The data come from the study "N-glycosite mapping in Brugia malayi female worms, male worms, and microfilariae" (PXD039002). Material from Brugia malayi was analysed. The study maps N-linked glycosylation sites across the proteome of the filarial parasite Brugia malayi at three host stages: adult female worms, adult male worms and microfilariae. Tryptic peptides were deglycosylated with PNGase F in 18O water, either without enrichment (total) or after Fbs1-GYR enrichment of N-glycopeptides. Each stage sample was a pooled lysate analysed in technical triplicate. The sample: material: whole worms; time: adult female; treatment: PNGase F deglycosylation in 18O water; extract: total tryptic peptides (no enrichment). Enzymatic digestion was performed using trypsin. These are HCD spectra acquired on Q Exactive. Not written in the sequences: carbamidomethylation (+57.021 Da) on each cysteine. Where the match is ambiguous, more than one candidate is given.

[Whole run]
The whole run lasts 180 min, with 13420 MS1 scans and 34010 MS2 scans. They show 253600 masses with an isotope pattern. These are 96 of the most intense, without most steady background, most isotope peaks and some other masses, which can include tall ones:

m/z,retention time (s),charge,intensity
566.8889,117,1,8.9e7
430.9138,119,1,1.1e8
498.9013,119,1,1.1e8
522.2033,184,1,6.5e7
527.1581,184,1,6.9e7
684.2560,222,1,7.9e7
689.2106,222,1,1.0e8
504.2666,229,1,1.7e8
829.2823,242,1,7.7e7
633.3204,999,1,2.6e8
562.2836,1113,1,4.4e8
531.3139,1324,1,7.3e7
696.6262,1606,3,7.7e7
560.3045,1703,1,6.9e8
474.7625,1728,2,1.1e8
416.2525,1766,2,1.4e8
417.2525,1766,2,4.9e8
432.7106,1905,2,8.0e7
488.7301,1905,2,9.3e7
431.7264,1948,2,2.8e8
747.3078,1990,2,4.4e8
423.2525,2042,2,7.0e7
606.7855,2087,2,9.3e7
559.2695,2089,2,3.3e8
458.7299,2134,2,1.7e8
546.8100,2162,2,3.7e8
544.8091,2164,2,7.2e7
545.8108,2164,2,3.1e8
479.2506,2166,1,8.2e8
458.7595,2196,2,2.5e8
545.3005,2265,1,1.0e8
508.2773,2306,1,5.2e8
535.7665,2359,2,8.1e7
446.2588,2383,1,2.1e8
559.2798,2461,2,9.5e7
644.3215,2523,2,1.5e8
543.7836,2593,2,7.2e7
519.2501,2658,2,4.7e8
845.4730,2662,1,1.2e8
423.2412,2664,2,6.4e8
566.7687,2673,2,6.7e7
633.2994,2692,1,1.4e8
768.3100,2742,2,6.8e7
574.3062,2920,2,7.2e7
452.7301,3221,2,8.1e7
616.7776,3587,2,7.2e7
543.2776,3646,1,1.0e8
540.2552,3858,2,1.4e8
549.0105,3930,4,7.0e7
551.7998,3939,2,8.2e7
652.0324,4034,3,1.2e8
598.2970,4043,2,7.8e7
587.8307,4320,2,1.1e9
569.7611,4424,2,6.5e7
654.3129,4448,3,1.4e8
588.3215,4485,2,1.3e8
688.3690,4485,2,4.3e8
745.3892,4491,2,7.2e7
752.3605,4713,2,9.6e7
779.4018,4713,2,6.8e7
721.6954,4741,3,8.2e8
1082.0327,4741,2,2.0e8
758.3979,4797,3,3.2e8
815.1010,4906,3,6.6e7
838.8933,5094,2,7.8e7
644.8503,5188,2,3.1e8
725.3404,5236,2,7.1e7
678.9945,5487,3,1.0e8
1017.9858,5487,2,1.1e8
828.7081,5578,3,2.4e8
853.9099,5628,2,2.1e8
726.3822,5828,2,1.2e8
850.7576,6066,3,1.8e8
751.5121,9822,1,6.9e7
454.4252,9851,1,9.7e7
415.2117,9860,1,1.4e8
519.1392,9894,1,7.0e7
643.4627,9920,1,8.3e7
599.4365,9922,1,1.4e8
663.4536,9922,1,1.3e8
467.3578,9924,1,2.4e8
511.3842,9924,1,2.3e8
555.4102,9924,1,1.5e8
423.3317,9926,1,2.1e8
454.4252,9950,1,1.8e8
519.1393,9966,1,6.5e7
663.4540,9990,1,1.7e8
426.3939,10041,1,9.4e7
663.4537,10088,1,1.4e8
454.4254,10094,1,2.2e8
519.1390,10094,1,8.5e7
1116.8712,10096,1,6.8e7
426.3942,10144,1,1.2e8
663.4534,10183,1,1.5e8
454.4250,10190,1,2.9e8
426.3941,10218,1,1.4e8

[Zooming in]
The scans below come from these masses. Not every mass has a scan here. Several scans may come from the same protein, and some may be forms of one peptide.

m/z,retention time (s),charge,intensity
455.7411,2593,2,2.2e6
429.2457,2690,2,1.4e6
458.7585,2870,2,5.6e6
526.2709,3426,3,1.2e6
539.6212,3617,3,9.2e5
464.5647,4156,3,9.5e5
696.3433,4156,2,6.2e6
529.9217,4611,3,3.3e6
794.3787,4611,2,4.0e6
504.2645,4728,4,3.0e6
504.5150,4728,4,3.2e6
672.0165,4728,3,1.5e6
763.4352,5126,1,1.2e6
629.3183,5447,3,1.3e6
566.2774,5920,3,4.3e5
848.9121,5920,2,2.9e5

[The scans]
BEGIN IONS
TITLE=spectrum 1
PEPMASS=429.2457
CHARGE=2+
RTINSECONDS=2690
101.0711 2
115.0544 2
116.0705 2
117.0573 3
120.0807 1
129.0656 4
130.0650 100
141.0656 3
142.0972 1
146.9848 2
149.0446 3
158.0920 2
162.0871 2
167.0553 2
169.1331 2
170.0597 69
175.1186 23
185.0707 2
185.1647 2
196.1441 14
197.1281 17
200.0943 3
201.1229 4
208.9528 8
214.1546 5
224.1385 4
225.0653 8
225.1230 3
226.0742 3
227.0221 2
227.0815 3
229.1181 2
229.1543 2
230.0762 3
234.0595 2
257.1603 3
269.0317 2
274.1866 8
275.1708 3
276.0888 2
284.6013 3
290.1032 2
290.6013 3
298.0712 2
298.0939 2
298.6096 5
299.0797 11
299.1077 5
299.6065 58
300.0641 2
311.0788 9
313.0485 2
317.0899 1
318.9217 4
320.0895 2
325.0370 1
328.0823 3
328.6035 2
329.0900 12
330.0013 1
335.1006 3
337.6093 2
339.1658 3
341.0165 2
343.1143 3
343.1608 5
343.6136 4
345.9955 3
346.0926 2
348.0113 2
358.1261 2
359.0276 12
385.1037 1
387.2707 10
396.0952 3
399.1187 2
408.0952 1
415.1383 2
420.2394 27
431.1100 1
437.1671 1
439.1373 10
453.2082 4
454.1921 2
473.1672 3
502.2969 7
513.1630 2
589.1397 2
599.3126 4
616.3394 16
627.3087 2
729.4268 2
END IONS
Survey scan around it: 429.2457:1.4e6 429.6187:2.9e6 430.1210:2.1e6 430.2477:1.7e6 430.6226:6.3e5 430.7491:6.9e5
Fragment ions: {"101.07": "a1", "158.09": "y1-NH3", "175.12": "y1", "214.15": "a2", "224.14": "b2-H2O", "225.12": "b2-NH3", "257.16": "y2-NH3", "274.19": "y2", "339.17": "b3-NH3", "343.16": "LND internal", "387.27": "y3", "420.24": "prec-H2O++", "453.21": "b4-H2O", "454.19": "b4-NH3", "502.30": "y4", "599.31": "y5-NH3", "616.34": "y5", "729.43": "y6"}
Ranked matches: {"QLNDLVR": "near certain, 99%"}

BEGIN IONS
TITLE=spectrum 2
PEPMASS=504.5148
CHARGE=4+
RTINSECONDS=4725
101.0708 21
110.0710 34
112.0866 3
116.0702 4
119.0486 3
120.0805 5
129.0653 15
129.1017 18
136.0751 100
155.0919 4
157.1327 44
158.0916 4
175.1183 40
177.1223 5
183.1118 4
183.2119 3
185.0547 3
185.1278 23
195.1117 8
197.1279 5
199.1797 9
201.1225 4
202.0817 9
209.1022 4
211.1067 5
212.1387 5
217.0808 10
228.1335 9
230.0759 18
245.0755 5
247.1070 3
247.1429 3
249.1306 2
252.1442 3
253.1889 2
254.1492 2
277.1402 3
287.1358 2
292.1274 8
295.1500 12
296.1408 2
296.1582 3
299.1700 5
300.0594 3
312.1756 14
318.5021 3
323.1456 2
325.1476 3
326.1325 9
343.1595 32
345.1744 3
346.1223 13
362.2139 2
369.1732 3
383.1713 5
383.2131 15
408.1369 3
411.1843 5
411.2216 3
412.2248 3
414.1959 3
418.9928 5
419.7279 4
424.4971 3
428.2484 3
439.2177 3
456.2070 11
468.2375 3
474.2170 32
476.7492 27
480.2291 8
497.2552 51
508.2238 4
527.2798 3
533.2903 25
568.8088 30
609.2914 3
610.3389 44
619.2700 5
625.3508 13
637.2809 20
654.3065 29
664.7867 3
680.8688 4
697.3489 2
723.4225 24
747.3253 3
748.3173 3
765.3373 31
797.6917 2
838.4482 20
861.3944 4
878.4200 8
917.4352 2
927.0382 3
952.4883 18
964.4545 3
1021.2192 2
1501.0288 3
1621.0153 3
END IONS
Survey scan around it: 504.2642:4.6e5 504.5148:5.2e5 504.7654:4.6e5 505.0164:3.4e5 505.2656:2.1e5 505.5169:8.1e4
Fragment ions: {"101.07": "Q immonium", "110.07": "H immonium", "112.09": "R-NH3 immonium", "136.08": "Y immonium", "157.13": "LA-CO internal", "158.09": "y1-NH3", "175.12": "y1", "185.13": "LA internal", "202.08": "ND-CO internal", "209.10": "AH internal", "212.14": "b2-H2O", "217.08": "TD internal", "228.13": "LN internal", "230.08": "ND internal", "245.08": "DE internal", "249.13": "y4++", "292.13": "YQ internal", "295.15": "y2-NH3", "299.17": "ALN internal", "312.18": "y2", "323.15": "NAH internal", "343.16": "LND internal", "345.17": "b3", "346.12": "TDE internal", "362.21": "y6++", "383.17": "b6++", "383.21": "y3", "408.14": "DEY internal", "414.20": "ALND internal", "419.73": "y7++", "456.21": "b4-H2O", "468.24": "y8-NH3++", "474.22": "b4", "476.75": "y8++", "480.23": "y4-NH3", "497.26": "y4", "533.29": "y9++", "568.81": "y10++", "610.34": "y5", "619.27": "b5-H2O", "625.35": "y11++", "637.28": "b5", "680.87": "y12-NH3++", "723.42": "y6", "747.33": "b6-H2O", "748.32": "b6-NH3", "765.34": "b6", "838.45": "y7", "861.39": "b7-NH3", "878.42": "b7", "952.49": "y8"}
Ranked matches: {"KTDEYQLALNDLINAHR via the M+1 peak": "near certain, 99%"}

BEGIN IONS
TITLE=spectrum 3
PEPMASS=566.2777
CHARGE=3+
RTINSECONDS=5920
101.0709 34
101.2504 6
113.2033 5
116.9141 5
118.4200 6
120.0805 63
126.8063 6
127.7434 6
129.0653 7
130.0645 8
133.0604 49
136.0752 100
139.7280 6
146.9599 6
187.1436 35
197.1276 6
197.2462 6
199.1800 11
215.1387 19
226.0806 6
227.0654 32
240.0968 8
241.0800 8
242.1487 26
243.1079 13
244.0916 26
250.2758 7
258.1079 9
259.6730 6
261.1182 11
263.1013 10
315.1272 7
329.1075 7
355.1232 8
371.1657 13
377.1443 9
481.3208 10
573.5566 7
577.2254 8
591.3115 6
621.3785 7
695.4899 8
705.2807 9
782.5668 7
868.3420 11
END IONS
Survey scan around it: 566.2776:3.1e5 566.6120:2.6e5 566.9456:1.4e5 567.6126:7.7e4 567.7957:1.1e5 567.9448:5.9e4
Fragment ions: {"101.07": "Q immonium", "120.08": "F immonium", "133.06": "y1", "136.08": "Y immonium", "187.14": "IT-CO internal", "197.13": "IT-H2O internal", "215.14": "IT internal", "240.10": "EQ-H2O internal", "242.15": "LQ internal", "243.11": "y2-H2O", "244.09": "y2-NH3", "258.11": "EQ internal", "261.12": "y2", "263.10": "b2", "315.13": "NAE internal", "371.17": "y3-H2O", "377.14": "b3", "577.23": "b5", "705.28": "b6", "868.34": "b7"}
Ranked matches: {"FDNAEQYLITLQQN": "near certain, 99%"}

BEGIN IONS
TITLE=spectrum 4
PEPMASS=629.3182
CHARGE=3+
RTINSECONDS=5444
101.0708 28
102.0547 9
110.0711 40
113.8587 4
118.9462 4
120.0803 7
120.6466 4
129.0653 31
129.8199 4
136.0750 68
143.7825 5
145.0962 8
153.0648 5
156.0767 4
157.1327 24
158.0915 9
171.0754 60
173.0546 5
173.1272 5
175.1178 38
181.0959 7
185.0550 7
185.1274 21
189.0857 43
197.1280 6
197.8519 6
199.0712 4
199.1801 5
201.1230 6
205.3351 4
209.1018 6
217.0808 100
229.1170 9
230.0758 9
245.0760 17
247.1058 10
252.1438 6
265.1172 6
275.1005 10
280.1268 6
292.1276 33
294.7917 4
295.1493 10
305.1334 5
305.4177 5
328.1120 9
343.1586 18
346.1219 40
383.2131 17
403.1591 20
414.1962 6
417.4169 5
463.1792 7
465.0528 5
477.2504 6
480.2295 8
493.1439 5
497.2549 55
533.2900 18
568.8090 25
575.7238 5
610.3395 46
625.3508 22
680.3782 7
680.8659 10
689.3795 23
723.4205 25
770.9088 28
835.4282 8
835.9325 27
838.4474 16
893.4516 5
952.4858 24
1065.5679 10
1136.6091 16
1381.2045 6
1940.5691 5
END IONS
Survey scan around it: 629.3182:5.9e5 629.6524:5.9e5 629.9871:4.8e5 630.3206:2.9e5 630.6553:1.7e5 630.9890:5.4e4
Fragment ions: {"101.07": "Q immonium", "102.05": "E immonium", "110.07": "H immonium", "136.08": "Y immonium", "157.13": "LA-CO internal", "158.09": "y1-NH3", "175.12": "y1", "185.13": "LA internal", "189.09": "a2", "199.07": "b2-H2O", "201.12": "DL-CO internal", "209.10": "AH internal", "217.08": "b2", "229.12": "DL internal", "230.08": "ND internal", "245.08": "DE internal", "292.13": "YQ internal", "295.15": "y2-NH3", "328.11": "b3-H2O", "343.16": "LND internal", "346.12": "b3", "383.21": "y3", "414.20": "ALND internal", "480.23": "y4-NH3", "497.25": "y4", "533.29": "y9++", "568.81": "y10++", "610.34": "y5", "625.35": "y11++", "680.38": "y12-H2O++", "680.87": "y12-NH3++", "689.38": "y12++", "723.42": "y6", "770.91": "y13++", "835.43": "y14++", "838.45": "y7", "952.49": "y8", "1065.57": "y9", "1136.61": "y10"}
Ranked matches: {"TDEYQLALNDLINAHR": "near certain, 99%"}

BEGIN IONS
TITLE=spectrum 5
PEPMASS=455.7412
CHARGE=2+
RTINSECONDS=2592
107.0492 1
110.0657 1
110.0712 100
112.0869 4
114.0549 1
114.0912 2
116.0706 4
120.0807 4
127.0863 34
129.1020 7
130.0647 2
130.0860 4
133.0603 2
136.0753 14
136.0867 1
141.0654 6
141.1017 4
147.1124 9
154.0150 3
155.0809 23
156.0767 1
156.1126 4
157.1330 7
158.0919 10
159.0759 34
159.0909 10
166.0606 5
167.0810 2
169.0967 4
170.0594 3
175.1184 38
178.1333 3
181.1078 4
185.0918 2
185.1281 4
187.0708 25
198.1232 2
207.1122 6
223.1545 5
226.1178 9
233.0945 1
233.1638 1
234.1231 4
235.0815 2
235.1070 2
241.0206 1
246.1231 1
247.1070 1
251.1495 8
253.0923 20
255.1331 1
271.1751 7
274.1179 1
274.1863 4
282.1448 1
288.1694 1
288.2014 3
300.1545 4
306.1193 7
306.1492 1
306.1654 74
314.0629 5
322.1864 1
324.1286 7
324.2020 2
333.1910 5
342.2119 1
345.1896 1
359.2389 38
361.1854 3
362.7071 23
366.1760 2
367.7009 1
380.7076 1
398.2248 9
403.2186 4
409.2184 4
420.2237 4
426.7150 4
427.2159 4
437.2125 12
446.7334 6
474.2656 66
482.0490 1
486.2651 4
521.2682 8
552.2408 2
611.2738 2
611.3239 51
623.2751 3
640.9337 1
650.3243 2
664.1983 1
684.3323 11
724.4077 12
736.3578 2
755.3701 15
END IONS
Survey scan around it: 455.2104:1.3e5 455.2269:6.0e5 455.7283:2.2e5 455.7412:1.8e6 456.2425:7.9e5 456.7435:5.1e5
Fragment ions: {"110.07": "H immonium", "112.09": "R-NH3 immonium", "157.13": "AL-CO internal", "158.09": "y1-NH3", "159.08": "a2", "175.12": "y1", "185.13": "AL internal", "187.07": "b2", "223.15": "LH-CO internal", "251.15": "LH internal", "253.09": "HD internal", "271.18": "y2-NH3", "282.14": "b3-H2O", "288.20": "y2", "300.15": "b3", "306.17": "y5++", "322.19": "ALH internal", "324.13": "HDA internal", "342.21": "y3-NH3", "359.24": "y3", "362.71": "y6++", "366.18": "LHD internal", "398.22": "y7++", "409.22": "a4", "437.21": "b4", "446.73": "prec-H2O++", "474.27": "y4", "552.24": "b5", "611.32": "y5", "623.28": "b6", "724.41": "y6", "736.36": "b7"}
Ranked matches: {"DALHDALR": "near certain, 99%"}
Likely co-fragmented peptide: GPAYTSWK (2+, m/z 455.23): y1 147.11, b2 155.08, b3 226.12, y2 333.19, y3 420.22, y4 521.27, y5 684.33, y6 755.37

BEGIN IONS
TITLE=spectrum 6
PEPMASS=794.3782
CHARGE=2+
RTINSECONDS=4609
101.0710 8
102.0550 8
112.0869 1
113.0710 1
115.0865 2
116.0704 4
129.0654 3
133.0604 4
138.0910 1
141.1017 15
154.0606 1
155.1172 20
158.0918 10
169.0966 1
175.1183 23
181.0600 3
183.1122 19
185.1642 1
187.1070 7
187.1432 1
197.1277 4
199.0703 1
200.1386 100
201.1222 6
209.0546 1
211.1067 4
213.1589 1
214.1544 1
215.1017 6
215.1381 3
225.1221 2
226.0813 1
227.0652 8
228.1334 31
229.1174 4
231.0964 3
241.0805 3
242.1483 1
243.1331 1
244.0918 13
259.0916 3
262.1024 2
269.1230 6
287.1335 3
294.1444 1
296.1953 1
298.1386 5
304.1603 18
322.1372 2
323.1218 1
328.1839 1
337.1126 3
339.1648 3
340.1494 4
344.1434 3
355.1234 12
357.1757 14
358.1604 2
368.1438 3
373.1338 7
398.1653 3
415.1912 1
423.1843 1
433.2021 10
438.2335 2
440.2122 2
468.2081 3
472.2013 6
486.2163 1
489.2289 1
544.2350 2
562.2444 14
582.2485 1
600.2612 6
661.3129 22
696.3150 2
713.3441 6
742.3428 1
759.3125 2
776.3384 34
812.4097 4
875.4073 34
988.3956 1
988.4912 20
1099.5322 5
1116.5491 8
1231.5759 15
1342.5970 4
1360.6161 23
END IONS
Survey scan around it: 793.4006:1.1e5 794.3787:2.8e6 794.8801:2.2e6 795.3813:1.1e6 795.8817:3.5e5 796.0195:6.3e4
Fragment ions: {"101.07": "Q immonium", "102.06": "E immonium", "112.09": "R-NH3 immonium", "158.09": "y1-NH3", "175.12": "y1", "185.16": "LV-CO internal", "187.11": "VD-CO internal", "200.14": "a2", "201.12": "VE-CO internal", "211.11": "b2-NH3", "213.16": "LV internal", "214.15": "QL-CO internal", "215.10": "VD internal", "215.14": "IE-CO internal", "225.12": "IE-H2O internal", "228.13": "b2", "229.12": "VE internal", "231.10": "EE-CO internal", "241.08": "EE-H2O internal", "242.15": "QL internal", "243.13": "IE internal", "244.09": "DQ internal", "259.09": "EE internal", "287.13": "y2-NH3", "304.16": "y2", "328.18": "LVD internal", "339.16": "b3-H2O", "340.15": "b3-NH3", "344.14": "DVE internal", "355.12": "EDQ-H2O internal", "357.18": "b3", "358.16": "IED internal", "373.13": "EDQ internal", "415.19": "y3-H2O", "433.20": "y3", "472.20": "b4", "486.22": "IEDQ internal", "544.24": "y4-H2O", "562.24": "y4", "582.25": "b5-H2O", "600.26": "b5", "661.31": "y5", "696.32": "b6-NH3", "713.34": "b6", "759.31": "y6-NH3", "776.34": "y6", "812.41": "b7", "875.41": "y7", "988.49": "y8", "1099.53": "y9-NH3", "1116.55": "y9", "1231.58": "y10", "1342.60": "y11-H2O", "1360.62": "y11"}
Ranked matches: {"NIEDQLVDVEEER": "near certain, 99%"}

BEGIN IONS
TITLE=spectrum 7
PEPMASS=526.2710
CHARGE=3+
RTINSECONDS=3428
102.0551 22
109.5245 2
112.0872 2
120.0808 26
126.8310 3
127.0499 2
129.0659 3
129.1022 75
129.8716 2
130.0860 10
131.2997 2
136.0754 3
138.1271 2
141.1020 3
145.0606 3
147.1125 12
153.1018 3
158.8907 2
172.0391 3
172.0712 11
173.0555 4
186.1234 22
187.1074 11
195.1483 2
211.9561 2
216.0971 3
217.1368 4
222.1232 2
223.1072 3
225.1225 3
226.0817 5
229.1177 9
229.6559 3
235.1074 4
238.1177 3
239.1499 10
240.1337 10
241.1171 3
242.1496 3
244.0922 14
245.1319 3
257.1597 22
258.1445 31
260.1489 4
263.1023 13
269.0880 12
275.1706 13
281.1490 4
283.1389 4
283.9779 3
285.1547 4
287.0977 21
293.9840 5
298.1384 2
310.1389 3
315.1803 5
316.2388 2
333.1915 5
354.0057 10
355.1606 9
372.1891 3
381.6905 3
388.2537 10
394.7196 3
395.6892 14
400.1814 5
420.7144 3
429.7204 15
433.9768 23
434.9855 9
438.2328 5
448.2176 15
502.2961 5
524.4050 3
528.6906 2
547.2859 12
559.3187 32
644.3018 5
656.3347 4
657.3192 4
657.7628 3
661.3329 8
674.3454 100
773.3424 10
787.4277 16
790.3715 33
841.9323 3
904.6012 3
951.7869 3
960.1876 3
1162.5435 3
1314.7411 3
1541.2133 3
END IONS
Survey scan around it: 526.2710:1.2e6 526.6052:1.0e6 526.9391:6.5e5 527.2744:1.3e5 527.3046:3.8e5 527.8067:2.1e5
Fragment ions: {"102.06": "E immonium", "120.08": "F immonium", "129.10": "y1-H2O", "130.09": "y1-NH3", "145.06": "DG-CO internal", "147.11": "y1", "172.07": "GN internal", "173.06": "DG internal", "186.12": "b2", "216.10": "b4-NH3++", "226.08": "NE-H2O internal", "229.12": "LD internal", "235.11": "FD-CO internal", "242.15": "IQ internal", "244.09": "NE internal", "257.16": "y2-H2O", "258.14": "y2-NH3", "263.10": "FD internal", "275.17": "y2", "285.15": "GNI internal", "287.10": "DGN internal", "315.18": "b3-H2O", "333.19": "b3", "388.25": "y3", "395.69": "b7++", "400.18": "LDGN internal", "448.22": "b4", "502.30": "y4", "547.29": "b5", "559.32": "y5", "644.30": "b6-NH3", "656.33": "y6-H2O", "657.32": "y6-NH3", "661.33": "b6", "674.35": "y6", "773.34": "b7-NH3", "787.43": "y7", "790.37": "b7"}
Ranked matches: {"GKFDVNELDGNIQK": "near certain, 99%"}

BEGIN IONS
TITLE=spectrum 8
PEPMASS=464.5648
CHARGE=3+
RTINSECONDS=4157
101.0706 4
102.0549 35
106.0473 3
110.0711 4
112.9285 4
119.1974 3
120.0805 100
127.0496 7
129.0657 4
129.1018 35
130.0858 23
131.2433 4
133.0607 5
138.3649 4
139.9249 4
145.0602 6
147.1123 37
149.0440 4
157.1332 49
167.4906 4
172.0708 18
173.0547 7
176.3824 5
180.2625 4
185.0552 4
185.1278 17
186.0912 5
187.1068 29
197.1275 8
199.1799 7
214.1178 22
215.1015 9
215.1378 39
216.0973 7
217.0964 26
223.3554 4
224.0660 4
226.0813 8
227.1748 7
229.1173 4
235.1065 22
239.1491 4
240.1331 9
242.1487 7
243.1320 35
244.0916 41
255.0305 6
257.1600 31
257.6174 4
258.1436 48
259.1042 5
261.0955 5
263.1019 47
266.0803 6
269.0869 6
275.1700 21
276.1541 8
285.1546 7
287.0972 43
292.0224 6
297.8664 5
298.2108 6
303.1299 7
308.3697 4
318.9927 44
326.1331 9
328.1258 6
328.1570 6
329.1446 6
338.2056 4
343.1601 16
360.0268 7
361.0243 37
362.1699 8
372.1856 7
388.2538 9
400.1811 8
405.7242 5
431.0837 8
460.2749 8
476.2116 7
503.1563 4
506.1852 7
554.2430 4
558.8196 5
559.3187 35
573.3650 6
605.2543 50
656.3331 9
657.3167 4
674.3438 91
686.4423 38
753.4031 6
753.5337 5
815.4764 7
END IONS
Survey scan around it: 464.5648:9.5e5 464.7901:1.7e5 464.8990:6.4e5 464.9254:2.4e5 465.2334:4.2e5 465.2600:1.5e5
Compared with scan 7, the neutral mass is about 185.12 Da lighter. Shared peaks include scan 7's y1, y2, y3, y5 and y6. Moved by the same mass: scan 7's b4 to 263.10 (b2 here), b5 to 362.17 (b3 here), b6 to 476.21 (b4 here), b7 to 605.25 (b5 here).
Fragment ions: {"101.07": "Q immonium", "102.05": "E immonium", "120.08": "F immonium", "129.10": "y1-H2O", "130.09": "y1-NH3", "147.11": "y1", "235.11": "a2", "257.16": "y2-H2O", "258.14": "y2-NH3", "263.10": "b2", "275.17": "y2", "285.15": "GNI internal", "287.10": "DGN internal", "329.14": "DVN internal", "343.16": "VNE internal", "362.17": "b3", "388.25": "y3", "400.18": "LDGN internal", "476.21": "b4", "559.32": "y5", "605.25": "b5", "656.33": "y6-H2O", "657.32": "y6-NH3", "674.34": "y6"}
Ranked matches: {"FDVNELDGNIQK": "near certain, 99%"}

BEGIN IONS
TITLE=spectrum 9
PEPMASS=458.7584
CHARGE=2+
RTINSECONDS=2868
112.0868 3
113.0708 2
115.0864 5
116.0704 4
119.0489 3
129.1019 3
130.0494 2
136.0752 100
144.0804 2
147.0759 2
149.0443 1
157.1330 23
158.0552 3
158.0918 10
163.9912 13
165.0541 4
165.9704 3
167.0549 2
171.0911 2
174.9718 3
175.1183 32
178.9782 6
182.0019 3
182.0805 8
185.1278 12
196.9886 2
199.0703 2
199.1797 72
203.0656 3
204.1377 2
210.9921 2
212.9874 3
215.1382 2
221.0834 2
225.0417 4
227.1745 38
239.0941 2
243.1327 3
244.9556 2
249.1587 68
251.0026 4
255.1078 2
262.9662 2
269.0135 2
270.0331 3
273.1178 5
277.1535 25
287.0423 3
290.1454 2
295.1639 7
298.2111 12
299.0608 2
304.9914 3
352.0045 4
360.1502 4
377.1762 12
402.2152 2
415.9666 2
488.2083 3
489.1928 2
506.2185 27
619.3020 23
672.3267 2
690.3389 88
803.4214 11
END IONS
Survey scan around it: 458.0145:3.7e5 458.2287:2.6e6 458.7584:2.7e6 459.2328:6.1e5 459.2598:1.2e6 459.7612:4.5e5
Fragment ions: {"112.09": "R-NH3 immonium", "157.13": "LA-CO internal", "158.09": "y1-NH3", "175.12": "y1", "185.13": "LA internal", "199.18": "a2", "203.07": "SD internal", "215.14": "IE-CO internal", "227.17": "b2", "243.13": "IE internal", "273.12": "y2-NH3", "290.15": "y2", "298.21": "b3", "360.15": "y3-NH3", "377.18": "y3", "402.22": "y7++", "488.21": "y4-H2O", "489.19": "y4-NH3", "506.22": "y4", "619.30": "y5", "672.33": "y6-H2O", "690.34": "y6", "803.42": "y7"}
Ranked matches: {"LLAIESDR": "near certain, 99%"}

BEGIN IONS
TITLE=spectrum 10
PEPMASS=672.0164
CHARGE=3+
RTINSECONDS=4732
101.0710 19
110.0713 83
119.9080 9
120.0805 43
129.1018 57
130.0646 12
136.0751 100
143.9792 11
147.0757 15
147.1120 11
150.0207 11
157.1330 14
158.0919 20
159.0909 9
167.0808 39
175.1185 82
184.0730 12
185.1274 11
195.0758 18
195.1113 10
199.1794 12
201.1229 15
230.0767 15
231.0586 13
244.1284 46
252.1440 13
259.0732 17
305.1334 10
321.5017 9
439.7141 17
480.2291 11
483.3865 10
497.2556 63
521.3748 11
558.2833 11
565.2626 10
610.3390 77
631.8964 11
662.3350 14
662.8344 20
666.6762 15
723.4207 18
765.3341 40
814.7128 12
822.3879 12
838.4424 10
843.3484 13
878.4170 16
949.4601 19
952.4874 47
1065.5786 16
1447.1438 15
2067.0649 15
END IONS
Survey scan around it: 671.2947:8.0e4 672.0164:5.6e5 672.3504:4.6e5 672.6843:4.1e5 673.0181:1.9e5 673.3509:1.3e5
Relative to scan 4, this peptide measures about 128.09 Da heavier. The peaks in common include scan 4's y1, y4, y5, y6, y7, y8 and y9.
Fragment ions: {"101.07": "Q immonium", "110.07": "H immonium", "136.08": "Y immonium", "157.13": "LA-CO internal", "158.09": "y1-NH3", "175.12": "y1", "185.13": "LA internal", "230.08": "ND internal", "439.71": "b7++", "480.23": "y4-NH3", "497.26": "y4", "610.34": "y5", "723.42": "y6", "765.33": "b6", "838.44": "y7", "878.42": "b7", "949.46": "b8", "952.49": "y8", "1065.58": "y9"}
Ranked matches: {"KTDEYQLALNDLINAHR": "near certain, 99%"}

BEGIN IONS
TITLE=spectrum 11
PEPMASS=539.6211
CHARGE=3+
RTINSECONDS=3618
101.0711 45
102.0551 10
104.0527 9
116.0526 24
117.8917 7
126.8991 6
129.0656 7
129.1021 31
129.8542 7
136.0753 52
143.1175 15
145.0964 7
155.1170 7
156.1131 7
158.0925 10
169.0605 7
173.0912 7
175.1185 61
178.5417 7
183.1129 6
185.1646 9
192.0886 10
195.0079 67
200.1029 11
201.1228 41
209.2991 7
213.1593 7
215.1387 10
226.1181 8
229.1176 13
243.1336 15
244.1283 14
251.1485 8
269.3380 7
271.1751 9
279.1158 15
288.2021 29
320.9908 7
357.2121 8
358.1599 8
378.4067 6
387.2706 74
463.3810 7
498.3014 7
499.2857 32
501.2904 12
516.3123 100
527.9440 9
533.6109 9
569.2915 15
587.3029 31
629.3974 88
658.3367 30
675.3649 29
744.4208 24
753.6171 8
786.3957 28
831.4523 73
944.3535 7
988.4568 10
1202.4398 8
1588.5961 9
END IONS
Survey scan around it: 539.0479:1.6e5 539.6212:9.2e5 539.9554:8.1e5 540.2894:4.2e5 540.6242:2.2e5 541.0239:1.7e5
Fragment ions: {"101.07": "Q immonium", "102.06": "E immonium", "145.10": "TA-CO internal", "158.09": "y1-NH3", "173.09": "TA internal", "175.12": "y1", "185.16": "VL-CO internal", "200.10": "AQ internal", "201.12": "DL-CO internal", "213.16": "VL internal", "215.14": "LE-CO internal", "226.12": "b2-H2O", "229.12": "DL internal", "243.13": "LE internal", "244.13": "b2", "271.18": "y2-NH3", "288.20": "y2", "357.21": "b3", "358.16": "DLE internal", "387.27": "y3", "498.30": "y4-H2O", "499.29": "y4-NH3", "516.31": "y4", "533.61": "prec-H2O+++", "569.29": "b5-H2O", "587.30": "b5", "629.40": "y5", "658.34": "b6", "744.42": "y6", "786.40": "b7", "831.45": "y7", "988.46": "b9"}
Ranked matches: {"KDLETAQSDLEVLR": "near certain, 99%"}

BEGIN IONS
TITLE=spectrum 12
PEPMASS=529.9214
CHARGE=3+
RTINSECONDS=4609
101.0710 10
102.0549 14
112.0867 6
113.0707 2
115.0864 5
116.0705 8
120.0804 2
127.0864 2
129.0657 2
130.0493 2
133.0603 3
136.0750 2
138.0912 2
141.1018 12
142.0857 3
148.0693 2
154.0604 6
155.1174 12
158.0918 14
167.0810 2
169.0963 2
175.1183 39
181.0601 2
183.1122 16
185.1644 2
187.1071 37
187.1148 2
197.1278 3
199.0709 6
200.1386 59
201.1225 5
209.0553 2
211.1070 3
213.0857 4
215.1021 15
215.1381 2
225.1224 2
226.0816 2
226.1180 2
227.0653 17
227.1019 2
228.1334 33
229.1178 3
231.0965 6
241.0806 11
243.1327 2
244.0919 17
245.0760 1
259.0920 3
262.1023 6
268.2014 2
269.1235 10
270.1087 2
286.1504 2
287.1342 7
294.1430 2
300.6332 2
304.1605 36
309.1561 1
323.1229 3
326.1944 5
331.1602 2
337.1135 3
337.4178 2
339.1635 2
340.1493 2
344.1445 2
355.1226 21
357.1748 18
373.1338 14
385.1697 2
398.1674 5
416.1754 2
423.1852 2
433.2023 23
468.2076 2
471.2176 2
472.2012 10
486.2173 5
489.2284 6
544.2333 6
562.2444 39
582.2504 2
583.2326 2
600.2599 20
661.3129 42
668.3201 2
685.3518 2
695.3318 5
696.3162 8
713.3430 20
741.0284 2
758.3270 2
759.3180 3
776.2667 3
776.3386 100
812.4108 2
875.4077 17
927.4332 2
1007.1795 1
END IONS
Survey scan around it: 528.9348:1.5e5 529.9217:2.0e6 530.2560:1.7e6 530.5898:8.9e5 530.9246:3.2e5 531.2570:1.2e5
Same neutral mass as scan 6, at another charge and at about the same time. The peaks in common include scan 6's b7, y1, y2, y3, y4, y5, y6 and y7.
Fragment ions: {"101.07": "Q immonium", "102.05": "E immonium", "112.09": "R-NH3 immonium", "158.09": "y1-NH3", "175.12": "y1", "187.11": "VD-CO internal", "200.14": "a2", "201.12": "VE-CO internal", "211.11": "b2-NH3", "215.10": "VD internal", "215.14": "IE-CO internal", "225.12": "IE-H2O internal", "227.07": "ED-H2O internal", "228.13": "b2", "229.12": "VE internal", "231.10": "EE-CO internal", "241.08": "EE-H2O internal", "243.13": "IE internal", "244.09": "DQ internal", "245.08": "ED internal", "259.09": "EE internal", "286.15": "y2-H2O", "287.13": "y2-NH3", "304.16": "y2", "331.16": "y5++", "339.16": "b3-H2O", "340.15": "b3-NH3", "344.14": "DVE internal", "355.12": "EDQ-H2O internal", "357.17": "b3", "373.13": "EDQ internal", "416.18": "y3-NH3", "433.20": "y3", "472.20": "b4", "486.22": "IEDQ internal", "544.23": "y4-H2O", "562.24": "y4", "582.25": "b5-H2O", "583.23": "b5-NH3", "600.26": "b5", "661.31": "y5", "685.35": "a6", "695.33": "b6-H2O", "696.32": "b6-NH3", "713.34": "b6", "758.33": "y6-H2O", "759.32": "y6-NH3", "776.34": "y6", "812.41": "b7", "875.41": "y7", "927.43": "b8"}
Ranked matches: {"NIEDQLVDVEEER": "near certain, 99%"}

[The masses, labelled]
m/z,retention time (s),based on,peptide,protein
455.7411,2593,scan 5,DALHDALR,Bma-lfi-1.1
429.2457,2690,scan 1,QLNDLVR,Bma-lfi-1.1
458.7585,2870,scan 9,LLAIESDR,Bma-lfi-1.1
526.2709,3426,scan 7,GKFDVNELDGNIQK,Bma-lfi-1.1
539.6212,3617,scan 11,KDLETAQSDLEVLR,Bma-lfi-1.1
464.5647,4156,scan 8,FDVNELDGNIQK,Bma-lfi-1.1
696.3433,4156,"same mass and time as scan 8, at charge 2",FDVNELDGNIQK,Bma-lfi-1.1
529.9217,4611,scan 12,NIEDQLVDVEEER,Bma-lfi-1.1
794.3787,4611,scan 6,NIEDQLVDVEEER,Bma-lfi-1.1
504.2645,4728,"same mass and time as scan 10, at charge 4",KTDEYQLALNDLINAHR,Bma-lfi-1.1
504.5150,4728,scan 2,KTDEYQLALNDLINAHR via the M+1 peak,Bma-lfi-1.1
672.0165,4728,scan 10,KTDEYQLALNDLINAHR,Bma-lfi-1.1
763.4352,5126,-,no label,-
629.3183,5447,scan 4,TDEYQLALNDLINAHR,Bma-lfi-1.1
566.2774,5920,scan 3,FDNAEQYLITLQQN,Bma-lfi-1.1
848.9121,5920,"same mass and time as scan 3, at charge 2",FDNAEQYLITLQQN,Bma-lfi-1.1

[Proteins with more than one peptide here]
- Scans 1, 2, 3, 4, 5, 6, 7, 8, 9, 10, 11 and 12: 10 peptides of Major antigen, putative (Bma-lfi-1.1, A0A4E9FCT2). These scans cover residues 1216-1223, 1247-1263, 1290-1303, 1312-1319, 1361-1374, 1416-1428, 1479-1485 and 1489-1502 of its 2029 residues.